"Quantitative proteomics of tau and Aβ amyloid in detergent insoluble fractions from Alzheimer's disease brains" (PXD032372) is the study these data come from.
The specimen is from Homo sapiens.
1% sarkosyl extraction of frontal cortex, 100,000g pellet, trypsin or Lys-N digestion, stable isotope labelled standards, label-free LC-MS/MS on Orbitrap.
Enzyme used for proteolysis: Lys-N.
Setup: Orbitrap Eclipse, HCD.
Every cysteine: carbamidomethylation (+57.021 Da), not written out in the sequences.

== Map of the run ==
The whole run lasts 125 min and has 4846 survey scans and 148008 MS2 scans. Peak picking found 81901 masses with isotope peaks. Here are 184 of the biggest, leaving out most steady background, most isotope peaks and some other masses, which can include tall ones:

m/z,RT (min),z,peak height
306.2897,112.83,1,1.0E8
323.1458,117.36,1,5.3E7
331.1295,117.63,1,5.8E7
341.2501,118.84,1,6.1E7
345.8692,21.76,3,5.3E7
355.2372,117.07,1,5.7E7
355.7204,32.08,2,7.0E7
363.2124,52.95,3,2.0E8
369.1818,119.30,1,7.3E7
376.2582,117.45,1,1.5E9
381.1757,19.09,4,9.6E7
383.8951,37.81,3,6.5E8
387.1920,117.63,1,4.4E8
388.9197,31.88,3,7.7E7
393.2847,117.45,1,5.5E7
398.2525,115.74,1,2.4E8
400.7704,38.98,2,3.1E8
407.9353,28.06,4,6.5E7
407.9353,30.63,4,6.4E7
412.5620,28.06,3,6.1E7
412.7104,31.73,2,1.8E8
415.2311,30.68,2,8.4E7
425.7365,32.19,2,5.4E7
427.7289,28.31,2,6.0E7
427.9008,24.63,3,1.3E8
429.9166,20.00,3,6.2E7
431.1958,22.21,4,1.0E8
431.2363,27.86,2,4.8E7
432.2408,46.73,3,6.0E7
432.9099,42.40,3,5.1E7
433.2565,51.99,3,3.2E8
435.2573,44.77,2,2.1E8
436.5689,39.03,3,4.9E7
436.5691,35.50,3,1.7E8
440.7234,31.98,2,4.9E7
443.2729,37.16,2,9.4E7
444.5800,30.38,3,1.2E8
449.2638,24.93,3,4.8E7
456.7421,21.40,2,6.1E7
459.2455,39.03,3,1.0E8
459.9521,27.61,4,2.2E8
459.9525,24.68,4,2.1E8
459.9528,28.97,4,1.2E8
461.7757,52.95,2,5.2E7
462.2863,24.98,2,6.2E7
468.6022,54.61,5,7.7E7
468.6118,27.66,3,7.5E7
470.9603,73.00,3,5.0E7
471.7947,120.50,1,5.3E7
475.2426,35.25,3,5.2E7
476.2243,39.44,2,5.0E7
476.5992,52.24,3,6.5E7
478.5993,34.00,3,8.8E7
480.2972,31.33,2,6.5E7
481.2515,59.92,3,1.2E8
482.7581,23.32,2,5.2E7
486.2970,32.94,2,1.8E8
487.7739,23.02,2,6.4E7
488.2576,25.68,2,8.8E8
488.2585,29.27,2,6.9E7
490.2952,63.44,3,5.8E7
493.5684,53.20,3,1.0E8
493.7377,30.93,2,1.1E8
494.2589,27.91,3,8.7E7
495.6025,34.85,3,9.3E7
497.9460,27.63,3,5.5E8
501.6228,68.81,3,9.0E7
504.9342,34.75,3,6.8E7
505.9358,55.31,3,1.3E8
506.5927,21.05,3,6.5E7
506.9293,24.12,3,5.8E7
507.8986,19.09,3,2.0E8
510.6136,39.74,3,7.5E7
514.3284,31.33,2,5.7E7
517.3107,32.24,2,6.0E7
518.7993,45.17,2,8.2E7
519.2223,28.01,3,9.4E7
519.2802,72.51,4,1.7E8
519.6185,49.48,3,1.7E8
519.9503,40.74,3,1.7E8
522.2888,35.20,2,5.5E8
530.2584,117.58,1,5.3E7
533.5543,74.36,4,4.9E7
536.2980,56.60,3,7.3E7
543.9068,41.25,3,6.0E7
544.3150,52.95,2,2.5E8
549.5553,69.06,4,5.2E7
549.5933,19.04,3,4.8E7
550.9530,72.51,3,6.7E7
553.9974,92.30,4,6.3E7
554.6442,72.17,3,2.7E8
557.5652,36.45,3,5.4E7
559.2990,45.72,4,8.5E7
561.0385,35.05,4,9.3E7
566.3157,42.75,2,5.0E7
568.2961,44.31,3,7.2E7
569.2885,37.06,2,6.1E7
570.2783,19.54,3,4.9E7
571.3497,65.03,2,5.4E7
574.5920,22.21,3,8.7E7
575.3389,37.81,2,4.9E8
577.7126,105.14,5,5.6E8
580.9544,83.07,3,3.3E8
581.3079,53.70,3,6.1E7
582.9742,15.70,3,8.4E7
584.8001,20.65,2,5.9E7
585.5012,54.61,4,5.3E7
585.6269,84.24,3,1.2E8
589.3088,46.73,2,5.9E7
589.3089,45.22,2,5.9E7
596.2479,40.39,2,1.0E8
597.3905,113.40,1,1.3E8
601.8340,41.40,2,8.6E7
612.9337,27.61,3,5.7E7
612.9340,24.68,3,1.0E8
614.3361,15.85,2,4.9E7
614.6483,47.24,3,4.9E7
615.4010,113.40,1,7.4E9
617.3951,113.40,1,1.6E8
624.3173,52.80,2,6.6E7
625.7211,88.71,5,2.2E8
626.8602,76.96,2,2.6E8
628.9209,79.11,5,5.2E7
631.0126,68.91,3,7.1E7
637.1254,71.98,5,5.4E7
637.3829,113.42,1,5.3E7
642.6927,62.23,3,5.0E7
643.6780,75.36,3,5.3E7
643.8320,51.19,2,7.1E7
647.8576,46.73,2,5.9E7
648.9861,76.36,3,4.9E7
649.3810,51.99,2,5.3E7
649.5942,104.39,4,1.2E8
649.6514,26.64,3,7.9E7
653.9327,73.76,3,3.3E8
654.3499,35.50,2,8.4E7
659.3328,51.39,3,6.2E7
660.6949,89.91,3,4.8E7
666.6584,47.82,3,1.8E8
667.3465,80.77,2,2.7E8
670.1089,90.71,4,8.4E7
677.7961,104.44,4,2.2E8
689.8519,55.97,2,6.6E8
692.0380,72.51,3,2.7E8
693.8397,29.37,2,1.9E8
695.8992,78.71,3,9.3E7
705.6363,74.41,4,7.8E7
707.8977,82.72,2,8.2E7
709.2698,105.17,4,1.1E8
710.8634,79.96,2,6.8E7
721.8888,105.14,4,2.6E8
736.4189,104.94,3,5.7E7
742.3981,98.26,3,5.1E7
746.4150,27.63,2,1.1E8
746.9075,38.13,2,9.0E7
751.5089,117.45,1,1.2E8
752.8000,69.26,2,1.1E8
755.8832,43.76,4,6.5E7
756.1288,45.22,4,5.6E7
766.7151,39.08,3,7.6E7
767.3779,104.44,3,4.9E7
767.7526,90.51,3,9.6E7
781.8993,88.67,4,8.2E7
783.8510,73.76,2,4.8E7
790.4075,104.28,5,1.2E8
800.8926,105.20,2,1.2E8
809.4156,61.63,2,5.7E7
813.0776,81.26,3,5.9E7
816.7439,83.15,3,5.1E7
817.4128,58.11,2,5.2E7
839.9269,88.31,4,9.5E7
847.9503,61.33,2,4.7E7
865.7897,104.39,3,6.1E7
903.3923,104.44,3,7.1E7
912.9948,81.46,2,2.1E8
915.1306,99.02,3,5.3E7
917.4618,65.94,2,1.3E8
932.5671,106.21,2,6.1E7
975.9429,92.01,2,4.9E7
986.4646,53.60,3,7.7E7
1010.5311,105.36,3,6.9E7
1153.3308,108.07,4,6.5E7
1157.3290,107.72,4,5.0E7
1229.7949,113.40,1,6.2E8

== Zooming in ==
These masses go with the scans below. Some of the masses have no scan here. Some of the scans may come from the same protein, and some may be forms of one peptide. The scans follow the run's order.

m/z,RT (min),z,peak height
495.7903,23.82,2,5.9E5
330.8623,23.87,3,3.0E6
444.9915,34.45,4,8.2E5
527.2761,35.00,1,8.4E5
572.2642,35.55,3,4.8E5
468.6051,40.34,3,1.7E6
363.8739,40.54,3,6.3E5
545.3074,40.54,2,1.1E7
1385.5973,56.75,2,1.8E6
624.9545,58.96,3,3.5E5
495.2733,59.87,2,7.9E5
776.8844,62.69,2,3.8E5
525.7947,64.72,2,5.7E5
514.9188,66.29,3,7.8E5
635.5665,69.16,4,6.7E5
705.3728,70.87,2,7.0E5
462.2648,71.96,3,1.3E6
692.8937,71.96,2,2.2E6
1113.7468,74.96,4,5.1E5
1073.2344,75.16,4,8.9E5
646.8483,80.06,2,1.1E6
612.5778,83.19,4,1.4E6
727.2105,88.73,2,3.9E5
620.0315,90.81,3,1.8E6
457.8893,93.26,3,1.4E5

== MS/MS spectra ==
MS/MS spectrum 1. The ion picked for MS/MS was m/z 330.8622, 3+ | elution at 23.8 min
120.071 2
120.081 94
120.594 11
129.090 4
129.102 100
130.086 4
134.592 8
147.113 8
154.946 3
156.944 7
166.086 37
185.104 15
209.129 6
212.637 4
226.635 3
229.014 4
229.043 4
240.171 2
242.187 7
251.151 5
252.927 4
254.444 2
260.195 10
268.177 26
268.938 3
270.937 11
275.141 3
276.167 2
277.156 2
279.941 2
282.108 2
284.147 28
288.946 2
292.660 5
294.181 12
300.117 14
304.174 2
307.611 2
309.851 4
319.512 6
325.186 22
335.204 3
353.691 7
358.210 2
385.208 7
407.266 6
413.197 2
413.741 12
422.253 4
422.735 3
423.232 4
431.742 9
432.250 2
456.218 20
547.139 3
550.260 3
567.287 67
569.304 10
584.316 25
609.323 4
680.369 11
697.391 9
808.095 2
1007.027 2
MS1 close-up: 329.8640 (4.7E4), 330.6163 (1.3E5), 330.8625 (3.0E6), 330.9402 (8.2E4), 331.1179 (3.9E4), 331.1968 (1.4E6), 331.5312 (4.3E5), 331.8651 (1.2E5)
Top hit: KRPSDIKF - 99%
Annotated peaks: {"166.086": "y1", "294.181": "y2", "407.266": "y3", "609.323": "y5", "353.691": "y6++", "431.742": "y7++", "584.316": "b5", "292.660": "b5++", "697.391": "b6", "277.156": "y2-NH3", "422.735": "y7-H2O++", "423.232": "y7-NH3++", "268.177": "b2-NH3", "134.592": "b2-NH3++", "226.635": "b4-NH3++", "567.287": "b5-NH3", "284.147": "b5-NH3++", "680.369": "b6-NH3", "325.186": "prec-NH3+++", "242.187": "internal-IK", "282.108": "internal-PSD-H2O", "300.117": "internal-PSD", "456.218": "internal-RPSD", "120.081": "Imm-F"}

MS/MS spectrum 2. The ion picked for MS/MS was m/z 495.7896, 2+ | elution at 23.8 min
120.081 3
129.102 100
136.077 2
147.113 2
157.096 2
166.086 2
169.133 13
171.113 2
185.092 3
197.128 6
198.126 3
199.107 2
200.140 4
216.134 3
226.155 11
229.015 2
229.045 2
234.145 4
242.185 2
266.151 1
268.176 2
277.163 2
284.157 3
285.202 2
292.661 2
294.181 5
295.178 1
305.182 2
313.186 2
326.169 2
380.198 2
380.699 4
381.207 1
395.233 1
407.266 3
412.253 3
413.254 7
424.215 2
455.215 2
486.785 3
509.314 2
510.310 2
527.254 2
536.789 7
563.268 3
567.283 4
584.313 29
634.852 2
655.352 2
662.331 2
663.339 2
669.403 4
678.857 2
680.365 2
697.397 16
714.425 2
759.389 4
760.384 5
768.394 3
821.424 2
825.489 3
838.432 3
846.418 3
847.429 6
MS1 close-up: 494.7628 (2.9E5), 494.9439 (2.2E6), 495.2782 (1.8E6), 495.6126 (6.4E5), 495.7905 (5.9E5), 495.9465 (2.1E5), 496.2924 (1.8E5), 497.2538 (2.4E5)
The same neutral mass as scan 1, in a different charge state and at about the same time. Recurring here: that scan's b5, b5++, b6, y1, y2 and y3.
Top hit: KRPSDIKF - 99%
Annotated peaks: {"166.086": "y1", "294.181": "y2", "407.266": "y3", "285.202": "b2", "584.313": "b5", "292.661": "b5++", "697.397": "b6", "825.489": "b7", "413.254": "b7++", "268.176": "b2-NH3", "567.283": "b5-NH3", "680.365": "b6-NH3", "669.403": "a6", "486.785": "prec-H2O++", "120.081": "Imm-F"}
Probably mixed in: KSPVPKSPVEEAKS (3+), giving b2 216.134, y2 234.145, y3 305.182, b3 313.186, b4 412.253, y5 563.268, y6 662.331, y7 759.389, y8 846.418

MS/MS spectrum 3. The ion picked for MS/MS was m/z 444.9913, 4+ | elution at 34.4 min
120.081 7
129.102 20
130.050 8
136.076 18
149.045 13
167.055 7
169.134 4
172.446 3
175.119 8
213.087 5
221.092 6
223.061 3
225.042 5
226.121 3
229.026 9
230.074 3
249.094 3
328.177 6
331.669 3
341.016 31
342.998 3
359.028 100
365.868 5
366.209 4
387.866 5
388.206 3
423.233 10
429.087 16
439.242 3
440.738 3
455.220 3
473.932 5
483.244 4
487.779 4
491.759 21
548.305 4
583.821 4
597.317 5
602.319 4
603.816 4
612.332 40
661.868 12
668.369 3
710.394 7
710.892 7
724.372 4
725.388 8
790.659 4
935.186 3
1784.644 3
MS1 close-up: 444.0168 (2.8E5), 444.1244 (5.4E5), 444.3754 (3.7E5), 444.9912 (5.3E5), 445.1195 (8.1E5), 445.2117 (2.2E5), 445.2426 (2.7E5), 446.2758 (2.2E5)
Top hit: KNDPVGAIHNAESLRR - 99%
Annotated peaks: {"175.119": "y1", "366.209": "y6++", "423.233": "y7++", "491.759": "y8++", "328.177": "y8+++", "548.305": "y9++", "365.868": "y9+++", "583.821": "y10++", "612.332": "y11++", "661.868": "y12++", "710.394": "y13++", "473.932": "y13+++", "455.220": "b4", "483.244": "y8-NH3++", "603.816": "y11-NH3++", "226.121": "b2-NH3", "440.738": "prec-NH3++++", "710.892": "y13++ iso1"}

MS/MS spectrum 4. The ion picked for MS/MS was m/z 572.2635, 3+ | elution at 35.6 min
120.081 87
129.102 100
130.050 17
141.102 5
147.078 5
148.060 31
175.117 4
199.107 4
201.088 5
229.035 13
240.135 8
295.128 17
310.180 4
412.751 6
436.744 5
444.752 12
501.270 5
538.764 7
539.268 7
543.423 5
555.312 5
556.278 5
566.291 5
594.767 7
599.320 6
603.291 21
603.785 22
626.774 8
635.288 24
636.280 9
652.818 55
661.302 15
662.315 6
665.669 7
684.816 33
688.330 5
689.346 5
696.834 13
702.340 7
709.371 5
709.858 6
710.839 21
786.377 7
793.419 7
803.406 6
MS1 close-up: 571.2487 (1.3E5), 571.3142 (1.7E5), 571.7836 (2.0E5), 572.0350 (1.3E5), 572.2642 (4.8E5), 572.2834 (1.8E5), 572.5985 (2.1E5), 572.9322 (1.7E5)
Top hit: KEFEKDKADDDVFE - 90%
Annotated peaks: {"148.060": "y1", "295.128": "y2", "603.785": "b10++", "661.302": "b11++", "710.839": "b12++", "130.050": "y1-H2O", "240.135": "b2-H2O", "501.270": "internal-EKDK", "120.081": "Imm-F"}

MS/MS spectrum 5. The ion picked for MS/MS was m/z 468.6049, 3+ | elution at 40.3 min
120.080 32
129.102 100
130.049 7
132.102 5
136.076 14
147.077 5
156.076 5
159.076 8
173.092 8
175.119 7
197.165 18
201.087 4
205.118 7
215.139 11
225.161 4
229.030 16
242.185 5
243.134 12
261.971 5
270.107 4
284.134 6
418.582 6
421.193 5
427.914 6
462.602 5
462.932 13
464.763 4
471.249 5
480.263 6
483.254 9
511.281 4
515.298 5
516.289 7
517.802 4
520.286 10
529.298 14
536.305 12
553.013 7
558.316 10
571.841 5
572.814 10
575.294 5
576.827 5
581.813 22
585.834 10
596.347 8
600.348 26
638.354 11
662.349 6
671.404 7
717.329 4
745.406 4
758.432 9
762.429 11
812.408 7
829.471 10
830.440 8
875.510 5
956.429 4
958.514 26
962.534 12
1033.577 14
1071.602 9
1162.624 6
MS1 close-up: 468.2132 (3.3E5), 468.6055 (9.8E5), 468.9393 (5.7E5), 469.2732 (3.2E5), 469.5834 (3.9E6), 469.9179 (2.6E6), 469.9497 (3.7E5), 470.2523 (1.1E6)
Top hit: KIEASLCRIKVS - 99%
Annotated peaks: {"205.118": "y2", "762.429": "y6", "875.510": "y7", "962.534": "y8", "1033.577": "y9", "1162.624": "y10", "581.813": "y10++", "638.354": "y11++", "242.185": "b2", "529.298": "b5", "958.514": "b8", "1071.602": "b9", "536.305": "b9++", "600.348": "b10++", "215.139": "y4-NH3++", "745.406": "y6-NH3", "572.814": "y10-H2O++", "225.161": "b2-NH3", "511.281": "b5-H2O", "471.249": "b8-NH3++", "462.602": "prec-H2O+++", "462.932": "prec-NH3+++", "558.316": "internal-CRIK"}

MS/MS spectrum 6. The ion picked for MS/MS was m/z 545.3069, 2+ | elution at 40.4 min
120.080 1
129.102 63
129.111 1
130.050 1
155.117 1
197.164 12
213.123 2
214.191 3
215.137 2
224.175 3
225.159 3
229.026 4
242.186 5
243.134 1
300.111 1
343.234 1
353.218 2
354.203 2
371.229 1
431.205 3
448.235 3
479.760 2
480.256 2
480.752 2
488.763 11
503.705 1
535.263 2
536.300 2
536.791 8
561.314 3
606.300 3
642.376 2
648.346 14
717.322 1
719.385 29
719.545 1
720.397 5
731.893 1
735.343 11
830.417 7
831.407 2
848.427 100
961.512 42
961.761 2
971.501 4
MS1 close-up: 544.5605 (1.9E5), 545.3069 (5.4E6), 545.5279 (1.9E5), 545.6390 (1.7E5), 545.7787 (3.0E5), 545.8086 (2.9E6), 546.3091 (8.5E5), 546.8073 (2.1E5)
Against scan 5, the neutral mass is about 314.19 Da lighter. Recurring here: that scan's b2. Shifted by that mass: scan 5's y6 to 448.235 (y3 here), y7 to 561.314 (y4 here), y8 to 648.346 (y5 here), y9 to 719.385 (y6 here), y10 to 848.427 (y7 here).
Top hit: KIEASLCRI - 99%
Annotated peaks: {"448.235": "y3", "561.314": "y4", "648.346": "y5", "719.385": "y6", "848.427": "y7", "961.512": "y8", "242.186": "b2", "371.229": "b3", "642.376": "b6", "479.760": "b8++", "431.205": "y3-NH3", "830.417": "y7-H2O", "831.407": "y7-NH3", "224.175": "b2-H2O", "225.159": "b2-NH3", "353.218": "b3-H2O", "354.203": "b3-NH3", "213.123": "b4-NH3++", "214.191": "a2", "343.234": "a3", "536.300": "prec-H2O++", "536.791": "prec-NH3++", "215.137": "internal-IE-CO", "243.134": "internal-IE", "129.111": "Imm-R"}

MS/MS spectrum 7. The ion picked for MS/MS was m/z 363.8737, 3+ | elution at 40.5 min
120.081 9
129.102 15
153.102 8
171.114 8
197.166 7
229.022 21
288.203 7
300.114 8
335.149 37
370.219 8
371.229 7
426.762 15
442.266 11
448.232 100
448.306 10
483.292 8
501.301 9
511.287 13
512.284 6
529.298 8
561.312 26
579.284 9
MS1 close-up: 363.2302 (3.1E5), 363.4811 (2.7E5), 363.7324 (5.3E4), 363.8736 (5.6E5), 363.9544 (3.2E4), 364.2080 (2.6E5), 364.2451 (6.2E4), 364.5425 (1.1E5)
Same neutral mass as scan 6, in a different charge state and at about the same time. Recurring here: that scan's b3, y3 and y4.
Top hit: KIEASLCRI - 99%
Annotated peaks: {"288.203": "y2", "448.232": "y3", "561.312": "y4", "371.229": "b3", "442.266": "b4", "529.298": "b5", "511.287": "b5-H2O", "501.301": "a5"}

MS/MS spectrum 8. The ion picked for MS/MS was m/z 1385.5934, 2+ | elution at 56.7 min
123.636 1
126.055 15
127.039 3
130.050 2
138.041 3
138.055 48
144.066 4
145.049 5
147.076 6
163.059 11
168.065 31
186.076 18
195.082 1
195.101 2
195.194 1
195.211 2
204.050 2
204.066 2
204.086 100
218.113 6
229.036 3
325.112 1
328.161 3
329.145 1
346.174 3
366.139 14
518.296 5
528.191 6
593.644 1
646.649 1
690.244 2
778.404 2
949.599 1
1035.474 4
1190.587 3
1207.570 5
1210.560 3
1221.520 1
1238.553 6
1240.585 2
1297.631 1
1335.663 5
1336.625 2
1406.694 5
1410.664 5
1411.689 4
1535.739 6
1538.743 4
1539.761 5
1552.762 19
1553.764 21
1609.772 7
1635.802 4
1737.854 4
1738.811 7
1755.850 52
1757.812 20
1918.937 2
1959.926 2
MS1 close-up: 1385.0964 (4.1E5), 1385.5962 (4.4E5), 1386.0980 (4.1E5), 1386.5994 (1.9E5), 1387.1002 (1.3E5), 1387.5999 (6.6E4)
Top hit: KFLEPYN(HexNAc2Hex5)DSIQAQ selected as M+1 - 90%
Annotated peaks: {"147.076": "y1", "218.113": "y2", "346.174": "y3", "1035.474": "y9", "518.296": "b4", "778.404": "b6", "1335.663": "b11", "1406.694": "b12", "130.050": "y1-NH3", "328.161": "y3-H2O", "329.145": "y3-NH3", "1190.587": "b10-NH3", "138.055": "ox HexNAc fragment", "144.066": "ox HexNAc fragment", "168.065": "ox HexNAc-2H2O", "186.076": "ox HexNAc-H2O", "204.086": "ox HexNAc", "366.139": "ox HexHexNAc", "528.191": "ox Hex2HexNAc", "1552.762": "Y0", "1755.850": "Y1", "1553.764": "Y0 iso1"}

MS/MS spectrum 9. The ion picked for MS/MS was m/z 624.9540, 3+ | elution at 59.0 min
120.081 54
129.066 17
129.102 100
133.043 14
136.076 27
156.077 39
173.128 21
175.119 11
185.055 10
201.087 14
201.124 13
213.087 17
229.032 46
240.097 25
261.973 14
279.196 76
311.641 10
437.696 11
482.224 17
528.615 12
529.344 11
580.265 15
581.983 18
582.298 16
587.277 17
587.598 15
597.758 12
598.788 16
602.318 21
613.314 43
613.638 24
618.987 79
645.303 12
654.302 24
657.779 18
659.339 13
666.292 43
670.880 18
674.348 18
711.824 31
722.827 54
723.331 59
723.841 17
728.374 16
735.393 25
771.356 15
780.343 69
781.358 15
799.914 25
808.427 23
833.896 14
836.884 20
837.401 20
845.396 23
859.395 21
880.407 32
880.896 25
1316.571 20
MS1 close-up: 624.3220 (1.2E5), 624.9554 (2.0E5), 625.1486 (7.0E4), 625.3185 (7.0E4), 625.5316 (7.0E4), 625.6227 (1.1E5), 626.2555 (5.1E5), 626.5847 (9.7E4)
Top hit: (ac)-ASLDLPYRCPRCGEH - 90%
Annotated peaks: {"156.077": "y1", "666.292": "y10++", "722.827": "y11++", "780.343": "y12++", "836.884": "y13++", "880.407": "y14++", "201.087": "b2", "859.395": "b14++", "657.779": "y10-NH3++", "133.043": "Imm-C(cam)", "136.076": "Imm-Y", "723.331": "y11++ iso1"}

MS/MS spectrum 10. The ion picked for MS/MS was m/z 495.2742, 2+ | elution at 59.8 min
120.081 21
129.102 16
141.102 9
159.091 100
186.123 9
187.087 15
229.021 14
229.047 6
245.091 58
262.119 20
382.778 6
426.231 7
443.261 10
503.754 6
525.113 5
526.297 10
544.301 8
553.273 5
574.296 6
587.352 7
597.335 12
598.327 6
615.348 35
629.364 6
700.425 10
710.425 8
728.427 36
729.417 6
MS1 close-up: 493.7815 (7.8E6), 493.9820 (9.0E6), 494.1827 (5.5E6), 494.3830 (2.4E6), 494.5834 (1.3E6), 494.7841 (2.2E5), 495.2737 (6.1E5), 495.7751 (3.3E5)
Top hit: KNSITLAWG - 80%; else KNSITALWG - 10%
The peaks leave doubt about the order of one residue pair.
Annotated peaks for the first candidate: {"262.119": "y2", "443.261": "b4", "544.301": "b5", "728.427": "b7", "426.231": "b4-NH3", "526.297": "b5-H2O", "710.425": "b7-H2O", "159.091": "Imm-W"}

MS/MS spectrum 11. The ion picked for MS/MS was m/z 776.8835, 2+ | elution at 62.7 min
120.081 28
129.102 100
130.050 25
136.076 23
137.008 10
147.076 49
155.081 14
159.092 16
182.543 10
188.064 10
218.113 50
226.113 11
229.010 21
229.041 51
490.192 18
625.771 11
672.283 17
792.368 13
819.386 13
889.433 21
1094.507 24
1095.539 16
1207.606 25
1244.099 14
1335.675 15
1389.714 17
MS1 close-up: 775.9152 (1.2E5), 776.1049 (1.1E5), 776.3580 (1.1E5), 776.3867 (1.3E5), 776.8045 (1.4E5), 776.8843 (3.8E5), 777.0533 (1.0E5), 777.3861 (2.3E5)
Top hit: KFLEPYNDSIQAQ - 85%; else GPSAFTEAVAYIQAQ - 5%
The fragments do not clearly separate these candidates.
Annotated peaks for the first candidate: {"147.076": "y1", "218.113": "y2", "1094.507": "b9", "1207.606": "b10", "1335.675": "b11", "130.050": "y1-NH3", "490.192": "internal-PYND", "120.081": "Imm-F", "136.076": "Imm-Y"}

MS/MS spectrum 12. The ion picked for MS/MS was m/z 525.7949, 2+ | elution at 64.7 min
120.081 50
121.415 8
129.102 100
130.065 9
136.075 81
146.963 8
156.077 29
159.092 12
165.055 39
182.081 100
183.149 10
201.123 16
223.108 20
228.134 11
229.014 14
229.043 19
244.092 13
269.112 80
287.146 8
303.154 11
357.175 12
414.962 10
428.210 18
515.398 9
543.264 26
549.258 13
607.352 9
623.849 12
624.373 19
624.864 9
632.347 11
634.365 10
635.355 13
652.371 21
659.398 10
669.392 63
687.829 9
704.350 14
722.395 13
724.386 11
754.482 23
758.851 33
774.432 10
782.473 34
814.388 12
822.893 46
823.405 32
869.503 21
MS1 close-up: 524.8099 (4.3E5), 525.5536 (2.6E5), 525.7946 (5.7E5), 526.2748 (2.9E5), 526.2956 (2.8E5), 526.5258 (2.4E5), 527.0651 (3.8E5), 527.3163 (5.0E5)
Top hit: none found

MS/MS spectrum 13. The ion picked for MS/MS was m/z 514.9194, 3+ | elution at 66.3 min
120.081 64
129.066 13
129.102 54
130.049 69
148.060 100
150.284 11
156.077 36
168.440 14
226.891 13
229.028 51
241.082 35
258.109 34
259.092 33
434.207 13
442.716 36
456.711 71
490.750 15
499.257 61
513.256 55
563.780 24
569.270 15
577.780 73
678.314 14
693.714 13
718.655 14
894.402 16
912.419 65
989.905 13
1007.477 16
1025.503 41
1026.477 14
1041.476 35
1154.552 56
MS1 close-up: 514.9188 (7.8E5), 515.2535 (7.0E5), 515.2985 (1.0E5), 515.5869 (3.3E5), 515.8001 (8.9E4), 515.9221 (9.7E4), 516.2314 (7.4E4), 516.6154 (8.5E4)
Top hit: KDRYDSFIELQE - 90%
Annotated peaks: {"148.060": "y1", "678.314": "b5", "912.419": "b7", "456.711": "b7++", "1025.503": "b8", "513.256": "b8++", "1154.552": "b9", "577.780": "b9++", "130.049": "y1-H2O", "258.109": "y2-H2O", "259.092": "y2-NH3", "894.402": "b7-H2O", "1007.477": "b8-H2O", "569.270": "b9-NH3++", "120.081": "Imm-F"}

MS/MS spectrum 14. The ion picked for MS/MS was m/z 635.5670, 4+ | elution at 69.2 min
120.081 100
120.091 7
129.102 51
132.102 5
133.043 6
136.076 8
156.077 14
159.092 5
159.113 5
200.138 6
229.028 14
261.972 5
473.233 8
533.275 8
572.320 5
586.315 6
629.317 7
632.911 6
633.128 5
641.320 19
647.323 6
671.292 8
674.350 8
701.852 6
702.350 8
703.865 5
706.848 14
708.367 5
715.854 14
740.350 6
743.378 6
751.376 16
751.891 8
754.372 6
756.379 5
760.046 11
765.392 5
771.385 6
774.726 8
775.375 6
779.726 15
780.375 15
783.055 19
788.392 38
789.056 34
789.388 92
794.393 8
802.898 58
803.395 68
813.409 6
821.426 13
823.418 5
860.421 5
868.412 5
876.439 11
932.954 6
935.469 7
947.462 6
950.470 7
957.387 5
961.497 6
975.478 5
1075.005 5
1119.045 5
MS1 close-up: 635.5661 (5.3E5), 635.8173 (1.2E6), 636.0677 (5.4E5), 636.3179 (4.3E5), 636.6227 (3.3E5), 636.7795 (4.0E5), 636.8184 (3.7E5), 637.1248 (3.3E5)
Top hit: KASEGPAFFPGRCAEIFARGQSVG - 90%
Annotated peaks: {"674.350": "y7", "821.426": "y8", "754.372": "y14++", "802.898": "y15++", "876.439": "y16++", "200.138": "b2", "473.233": "b5", "641.320": "b7", "788.392": "b8", "935.469": "b9", "760.046": "b21+++", "789.056": "b22+++", "794.393": "y15-NH3++", "671.292": "internal-PGRCAE", "120.081": "Imm-F", "133.043": "Imm-C(cam)", "789.388": "b22+++ iso1", "803.395": "y15++ iso1"}

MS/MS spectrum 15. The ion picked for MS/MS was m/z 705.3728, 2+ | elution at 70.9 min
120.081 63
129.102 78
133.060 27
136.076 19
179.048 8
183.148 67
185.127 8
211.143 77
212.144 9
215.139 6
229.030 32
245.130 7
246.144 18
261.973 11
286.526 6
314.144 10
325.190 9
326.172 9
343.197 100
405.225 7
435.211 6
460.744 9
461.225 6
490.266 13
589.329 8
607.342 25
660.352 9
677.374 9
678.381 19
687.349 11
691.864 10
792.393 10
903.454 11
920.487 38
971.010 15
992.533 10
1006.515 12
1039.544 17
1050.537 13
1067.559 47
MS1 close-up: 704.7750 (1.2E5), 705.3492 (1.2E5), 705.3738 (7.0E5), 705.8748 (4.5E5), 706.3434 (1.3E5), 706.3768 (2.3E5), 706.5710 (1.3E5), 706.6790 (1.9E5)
Top hit: KTYTIANQFPLN - 99%
Annotated peaks: {"133.060": "y1", "246.144": "y2", "343.197": "y3", "490.266": "y4", "607.342": "b5", "678.381": "b6", "920.487": "b8", "460.744": "b8++", "1067.559": "b9", "326.172": "y3-NH3", "589.329": "b5-H2O", "903.454": "b8-NH3", "183.148": "internal-PL-CO", "185.127": "internal-IA", "211.143": "internal-PL", "215.139": "internal-TI", "314.144": "internal-ANQ", "120.081": "Imm-F", "136.076": "Imm-Y"}

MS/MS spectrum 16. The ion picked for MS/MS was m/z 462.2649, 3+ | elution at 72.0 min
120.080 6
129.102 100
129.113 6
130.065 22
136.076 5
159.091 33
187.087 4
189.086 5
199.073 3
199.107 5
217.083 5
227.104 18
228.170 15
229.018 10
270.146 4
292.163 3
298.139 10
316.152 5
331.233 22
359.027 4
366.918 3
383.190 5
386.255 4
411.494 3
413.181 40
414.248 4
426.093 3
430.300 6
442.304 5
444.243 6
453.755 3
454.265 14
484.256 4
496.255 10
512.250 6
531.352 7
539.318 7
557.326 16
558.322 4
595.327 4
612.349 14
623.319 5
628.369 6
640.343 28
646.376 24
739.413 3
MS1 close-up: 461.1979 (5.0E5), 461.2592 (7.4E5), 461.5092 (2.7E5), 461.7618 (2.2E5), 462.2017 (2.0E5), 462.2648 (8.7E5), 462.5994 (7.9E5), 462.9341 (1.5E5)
Top hit: KVPEWVDTVKLA - 99%
Annotated peaks: {"331.233": "y3", "430.300": "y4", "531.352": "y5", "646.376": "y6", "228.170": "b2", "454.265": "b4", "640.343": "b5", "739.413": "b6", "628.369": "y6-H2O", "623.319": "b5-NH3", "612.349": "a5", "298.139": "internal-VDT-H2O", "316.152": "internal-VDT", "413.181": "internal-PEW", "442.304": "internal-TVKL", "444.243": "internal-DTVK", "512.250": "internal-VPEW", "159.091": "Imm-W"}

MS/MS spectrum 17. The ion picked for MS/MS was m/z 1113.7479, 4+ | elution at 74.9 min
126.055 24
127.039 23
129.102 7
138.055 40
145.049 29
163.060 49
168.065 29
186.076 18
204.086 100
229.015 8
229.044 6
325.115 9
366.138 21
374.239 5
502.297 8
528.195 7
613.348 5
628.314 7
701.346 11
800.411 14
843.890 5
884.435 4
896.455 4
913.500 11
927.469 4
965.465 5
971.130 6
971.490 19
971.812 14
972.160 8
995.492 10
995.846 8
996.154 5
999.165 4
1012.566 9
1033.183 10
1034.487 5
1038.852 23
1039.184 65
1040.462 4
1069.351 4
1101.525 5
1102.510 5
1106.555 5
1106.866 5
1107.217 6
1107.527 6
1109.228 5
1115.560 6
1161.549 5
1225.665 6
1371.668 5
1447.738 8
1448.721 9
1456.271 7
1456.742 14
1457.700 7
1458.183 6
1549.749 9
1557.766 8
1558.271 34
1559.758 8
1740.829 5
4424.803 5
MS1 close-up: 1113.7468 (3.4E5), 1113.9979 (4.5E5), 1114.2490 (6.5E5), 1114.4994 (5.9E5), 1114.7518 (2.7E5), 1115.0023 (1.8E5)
Top hit: no reliable match

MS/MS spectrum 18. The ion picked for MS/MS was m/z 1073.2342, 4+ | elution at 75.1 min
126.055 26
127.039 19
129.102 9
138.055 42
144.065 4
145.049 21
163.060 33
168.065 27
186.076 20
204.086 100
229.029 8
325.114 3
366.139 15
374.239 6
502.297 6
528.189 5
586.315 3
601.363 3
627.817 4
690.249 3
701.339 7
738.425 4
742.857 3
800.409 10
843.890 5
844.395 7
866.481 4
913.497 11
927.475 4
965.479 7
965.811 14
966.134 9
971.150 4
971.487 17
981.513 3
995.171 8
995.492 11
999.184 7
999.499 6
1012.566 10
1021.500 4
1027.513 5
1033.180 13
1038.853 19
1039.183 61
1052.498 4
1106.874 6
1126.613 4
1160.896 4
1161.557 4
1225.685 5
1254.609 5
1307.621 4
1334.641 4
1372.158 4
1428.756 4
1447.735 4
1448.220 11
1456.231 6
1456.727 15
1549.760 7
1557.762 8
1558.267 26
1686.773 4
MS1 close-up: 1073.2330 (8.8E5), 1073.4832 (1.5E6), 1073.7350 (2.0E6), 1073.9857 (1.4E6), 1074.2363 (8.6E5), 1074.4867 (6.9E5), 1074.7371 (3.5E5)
Top hit: KTENLDVIVN(HexNAc2Hex6)VSDTESWDQHVQKLN - 90%
Annotated peaks: {"374.239": "y3", "502.297": "y4", "601.363": "y5", "738.425": "y6", "866.481": "y7", "981.513": "y8", "1254.609": "y10", "627.817": "y10++", "742.857": "y12++", "1686.773": "y14", "843.890": "y14++", "586.315": "b5", "701.339": "b6", "800.409": "b7", "913.497": "b8", "1012.566": "b9", "1126.613": "b10", "1225.685": "b11", "138.055": "ox HexNAc fragment", "144.065": "ox HexNAc fragment", "168.065": "ox HexNAc-2H2O", "186.076": "ox HexNAc-H2O", "204.086": "ox HexNAc", "366.139": "ox HexHexNAc", "528.189": "ox Hex2HexNAc", "971.150": "Y0+++", "1038.853": "Y1+++", "1456.231": "Y0++", "1557.762": "Y1++", "844.395": "y14++ iso1", "1039.183": "Y1+++ iso1", "1456.727": "Y0++ iso1", "1558.267": "Y1++ iso1"}

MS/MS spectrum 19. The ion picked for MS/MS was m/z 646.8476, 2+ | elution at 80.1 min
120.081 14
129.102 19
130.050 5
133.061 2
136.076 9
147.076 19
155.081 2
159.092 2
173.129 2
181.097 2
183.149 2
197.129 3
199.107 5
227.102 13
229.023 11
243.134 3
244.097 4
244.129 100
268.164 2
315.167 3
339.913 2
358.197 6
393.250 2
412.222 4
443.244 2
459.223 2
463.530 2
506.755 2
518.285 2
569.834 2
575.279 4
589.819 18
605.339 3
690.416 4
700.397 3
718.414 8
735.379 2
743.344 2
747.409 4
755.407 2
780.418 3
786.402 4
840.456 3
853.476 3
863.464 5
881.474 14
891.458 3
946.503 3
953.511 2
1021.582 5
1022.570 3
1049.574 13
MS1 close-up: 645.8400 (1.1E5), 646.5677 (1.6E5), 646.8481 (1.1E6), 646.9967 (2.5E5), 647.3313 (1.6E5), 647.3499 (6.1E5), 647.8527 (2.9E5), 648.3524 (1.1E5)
Top hit: KLEFSIYPAPQ - 90%
Annotated peaks: {"147.076": "y1", "244.129": "y2", "315.167": "y3", "412.222": "y4", "575.279": "y5", "605.339": "b5", "718.414": "b6", "881.474": "b7", "1049.574": "b9", "130.050": "y1-NH3", "227.102": "y2-NH3", "700.397": "b6-H2O", "863.464": "b7-H2O", "690.416": "a6", "243.134": "internal-LE", "120.081": "Imm-F", "136.076": "Imm-Y"}

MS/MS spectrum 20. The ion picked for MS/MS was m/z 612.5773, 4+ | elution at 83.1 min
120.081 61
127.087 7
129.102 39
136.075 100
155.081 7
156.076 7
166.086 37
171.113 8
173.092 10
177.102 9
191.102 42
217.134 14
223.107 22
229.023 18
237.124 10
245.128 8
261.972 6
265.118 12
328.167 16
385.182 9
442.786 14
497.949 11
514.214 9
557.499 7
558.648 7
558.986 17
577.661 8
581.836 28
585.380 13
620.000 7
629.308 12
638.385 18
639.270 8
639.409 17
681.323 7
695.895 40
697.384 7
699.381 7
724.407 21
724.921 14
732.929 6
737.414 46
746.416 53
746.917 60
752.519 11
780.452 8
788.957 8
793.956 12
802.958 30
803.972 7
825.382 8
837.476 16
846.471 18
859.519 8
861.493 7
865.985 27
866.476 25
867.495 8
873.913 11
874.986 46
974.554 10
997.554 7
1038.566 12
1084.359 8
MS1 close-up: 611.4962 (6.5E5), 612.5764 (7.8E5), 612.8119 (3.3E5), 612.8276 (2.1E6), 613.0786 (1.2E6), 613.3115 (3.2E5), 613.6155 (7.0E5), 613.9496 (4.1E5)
Top hit: KRALVAIGTHDLDTLSGPFTYTA - 90%
Annotated peaks: {"191.102": "y2", "752.519": "b7", "581.836": "b11++", "638.385": "b12++", "695.895": "b13++", "746.416": "b14++", "497.949": "b14+++", "802.958": "b15++", "846.471": "b16++", "874.986": "b17++", "173.092": "y2-H2O", "681.323": "y6-H2O", "825.382": "y8-H2O", "737.414": "b14-H2O++", "793.956": "b15-H2O++", "837.476": "b16-H2O++", "865.985": "b17-H2O++", "866.476": "b17-NH3++", "1038.566": "b20-H2O++", "127.087": "internal-GP-CO", "155.081": "internal-GP", "171.113": "internal-VA", "217.134": "internal-PF-CO", "237.124": "internal-TY-CO", "245.128": "internal-PF", "265.118": "internal-TY", "120.081": "Imm-F", "136.075": "Imm-Y", "746.917": "b14++ iso1"}

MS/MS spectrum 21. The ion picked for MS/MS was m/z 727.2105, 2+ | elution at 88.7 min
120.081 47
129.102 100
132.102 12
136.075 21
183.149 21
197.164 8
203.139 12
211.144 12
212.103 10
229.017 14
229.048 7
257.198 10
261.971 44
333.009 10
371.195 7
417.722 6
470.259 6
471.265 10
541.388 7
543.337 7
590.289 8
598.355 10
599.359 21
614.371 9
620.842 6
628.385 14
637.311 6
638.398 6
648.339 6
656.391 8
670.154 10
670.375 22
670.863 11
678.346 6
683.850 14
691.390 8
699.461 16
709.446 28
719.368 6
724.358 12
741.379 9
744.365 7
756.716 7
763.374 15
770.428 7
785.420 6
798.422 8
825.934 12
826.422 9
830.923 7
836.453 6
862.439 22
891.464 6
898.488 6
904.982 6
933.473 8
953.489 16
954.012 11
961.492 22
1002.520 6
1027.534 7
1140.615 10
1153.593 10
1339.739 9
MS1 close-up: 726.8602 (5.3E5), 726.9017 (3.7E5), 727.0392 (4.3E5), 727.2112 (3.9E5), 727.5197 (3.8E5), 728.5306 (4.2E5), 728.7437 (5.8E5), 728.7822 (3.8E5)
Top hit: unknown

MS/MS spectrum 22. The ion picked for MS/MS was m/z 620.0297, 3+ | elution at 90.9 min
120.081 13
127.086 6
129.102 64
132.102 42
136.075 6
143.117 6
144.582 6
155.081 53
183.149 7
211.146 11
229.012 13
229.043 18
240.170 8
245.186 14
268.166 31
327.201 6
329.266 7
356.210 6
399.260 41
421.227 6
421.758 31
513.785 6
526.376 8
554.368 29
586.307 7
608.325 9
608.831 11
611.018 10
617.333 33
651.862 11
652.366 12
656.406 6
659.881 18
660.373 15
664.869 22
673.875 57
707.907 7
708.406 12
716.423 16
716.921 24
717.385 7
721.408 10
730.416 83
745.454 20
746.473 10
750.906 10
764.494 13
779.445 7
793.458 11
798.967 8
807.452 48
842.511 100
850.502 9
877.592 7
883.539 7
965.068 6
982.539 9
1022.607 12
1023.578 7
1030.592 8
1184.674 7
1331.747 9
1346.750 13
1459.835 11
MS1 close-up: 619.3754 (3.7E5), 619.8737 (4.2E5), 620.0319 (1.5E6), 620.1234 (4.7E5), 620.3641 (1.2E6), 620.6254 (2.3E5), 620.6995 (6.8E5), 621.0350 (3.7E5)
Top hit: KTAEFQVARTTLLPGLL - 90%
Annotated peaks: {"132.102": "y1", "245.186": "y2", "399.260": "y4", "617.333": "b11++", "1346.750": "b12", "673.875": "b12++", "1459.835": "b13", "730.416": "b13++", "807.452": "b15++", "608.325": "b11-H2O++", "664.869": "b12-H2O++", "721.408": "b13-H2O++", "268.166": "internal-LPG", "120.081": "Imm-F", "608.831": "b11-H2O++ iso1"}
Probably mixed in: KVNIVPLIAKADCLVPSEIRKL (4+), giving b5 554.368, y6 745.454, y7 842.511, b8 877.592

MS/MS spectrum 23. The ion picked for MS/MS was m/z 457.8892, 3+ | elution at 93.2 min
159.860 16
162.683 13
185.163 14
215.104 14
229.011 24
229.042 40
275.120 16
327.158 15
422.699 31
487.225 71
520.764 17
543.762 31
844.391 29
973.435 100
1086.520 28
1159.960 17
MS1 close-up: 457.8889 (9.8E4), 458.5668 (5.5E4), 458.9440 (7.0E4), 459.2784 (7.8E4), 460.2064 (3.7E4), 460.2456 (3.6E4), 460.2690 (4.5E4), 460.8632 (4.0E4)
Top hit: not identified

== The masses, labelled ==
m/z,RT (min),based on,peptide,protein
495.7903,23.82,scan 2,KRPSDIKF,FARSB
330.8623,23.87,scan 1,KRPSDIKF,FARSB
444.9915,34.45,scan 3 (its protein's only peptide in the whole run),KNDPVGAIHNAESLRR,BCS1L (rests on one peptide)
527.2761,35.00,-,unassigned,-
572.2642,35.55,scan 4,KEFEKDKADDDVFE,EIF4G3
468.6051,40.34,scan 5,KIEASLCRIKVS,GNG3
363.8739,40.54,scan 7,KIEASLCRI,GNG3
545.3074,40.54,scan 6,KIEASLCRI,GNG3
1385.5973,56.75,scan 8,KFLEPYN(HexNAc2Hex5)DSIQAQ selected as M+1,ATP1B2
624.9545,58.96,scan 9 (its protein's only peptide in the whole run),(ac)-ASLDLPYRCPRCGEH,FBXO41 (rests on one peptide)
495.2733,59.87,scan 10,KNSITLAWG (uncertain),"TTN, if the peptide is right"
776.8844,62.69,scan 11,KFLEPYNDSIQAQ,ATP1B2
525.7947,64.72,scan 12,unassigned,-
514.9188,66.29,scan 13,KDRYDSFIELQE,FARSB
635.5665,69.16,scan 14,KASEGPAFFPGRCAEIFARGQSVG,FARSB
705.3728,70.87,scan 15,KTYTIANQFPLN,FARSB
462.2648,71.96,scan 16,KVPEWVDTVKLA,RPS19
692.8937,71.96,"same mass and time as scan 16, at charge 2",KVPEWVDTVKLA,RPS19
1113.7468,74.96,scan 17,unassigned,-
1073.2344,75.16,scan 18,KTENLDVIVN(HexNAc2Hex6)VSDTESWDQHVQKLN,ATP1B2
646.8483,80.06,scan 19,KLEFSIYPAPQ,-
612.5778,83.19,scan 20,KRALVAIGTHDLDTLSGPFTYTA,FARSB
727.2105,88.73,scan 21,unassigned,-
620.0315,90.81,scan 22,KTAEFQVARTTLLPGLL,FARSB
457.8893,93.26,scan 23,unassigned,-

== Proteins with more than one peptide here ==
- Scans 1, 2, 13, 14, 15, 20 and 22: 6 peptides of Phenylalanine--tRNA ligase beta subunit (FARSB, Q9NSD9). These scans cover residues 133-144, 153-183, 383-394, 443-459 and 536-559 of its 589 residues.
- Scans 5, 6 and 7: 2 peptides of Guanine nucleotide-binding protein G(I)/G(S)/G(O) subunit gamma-3 (GNG3, P63215). These scans cover residues 24-35 of its 75 residues.
- Scans 8, 11 and 18: 2 peptides of Sodium/potassium-transporting ATPase subunit beta-2 (ATP1B2, P14415). These scans cover residues 87-124 of its 290 residues.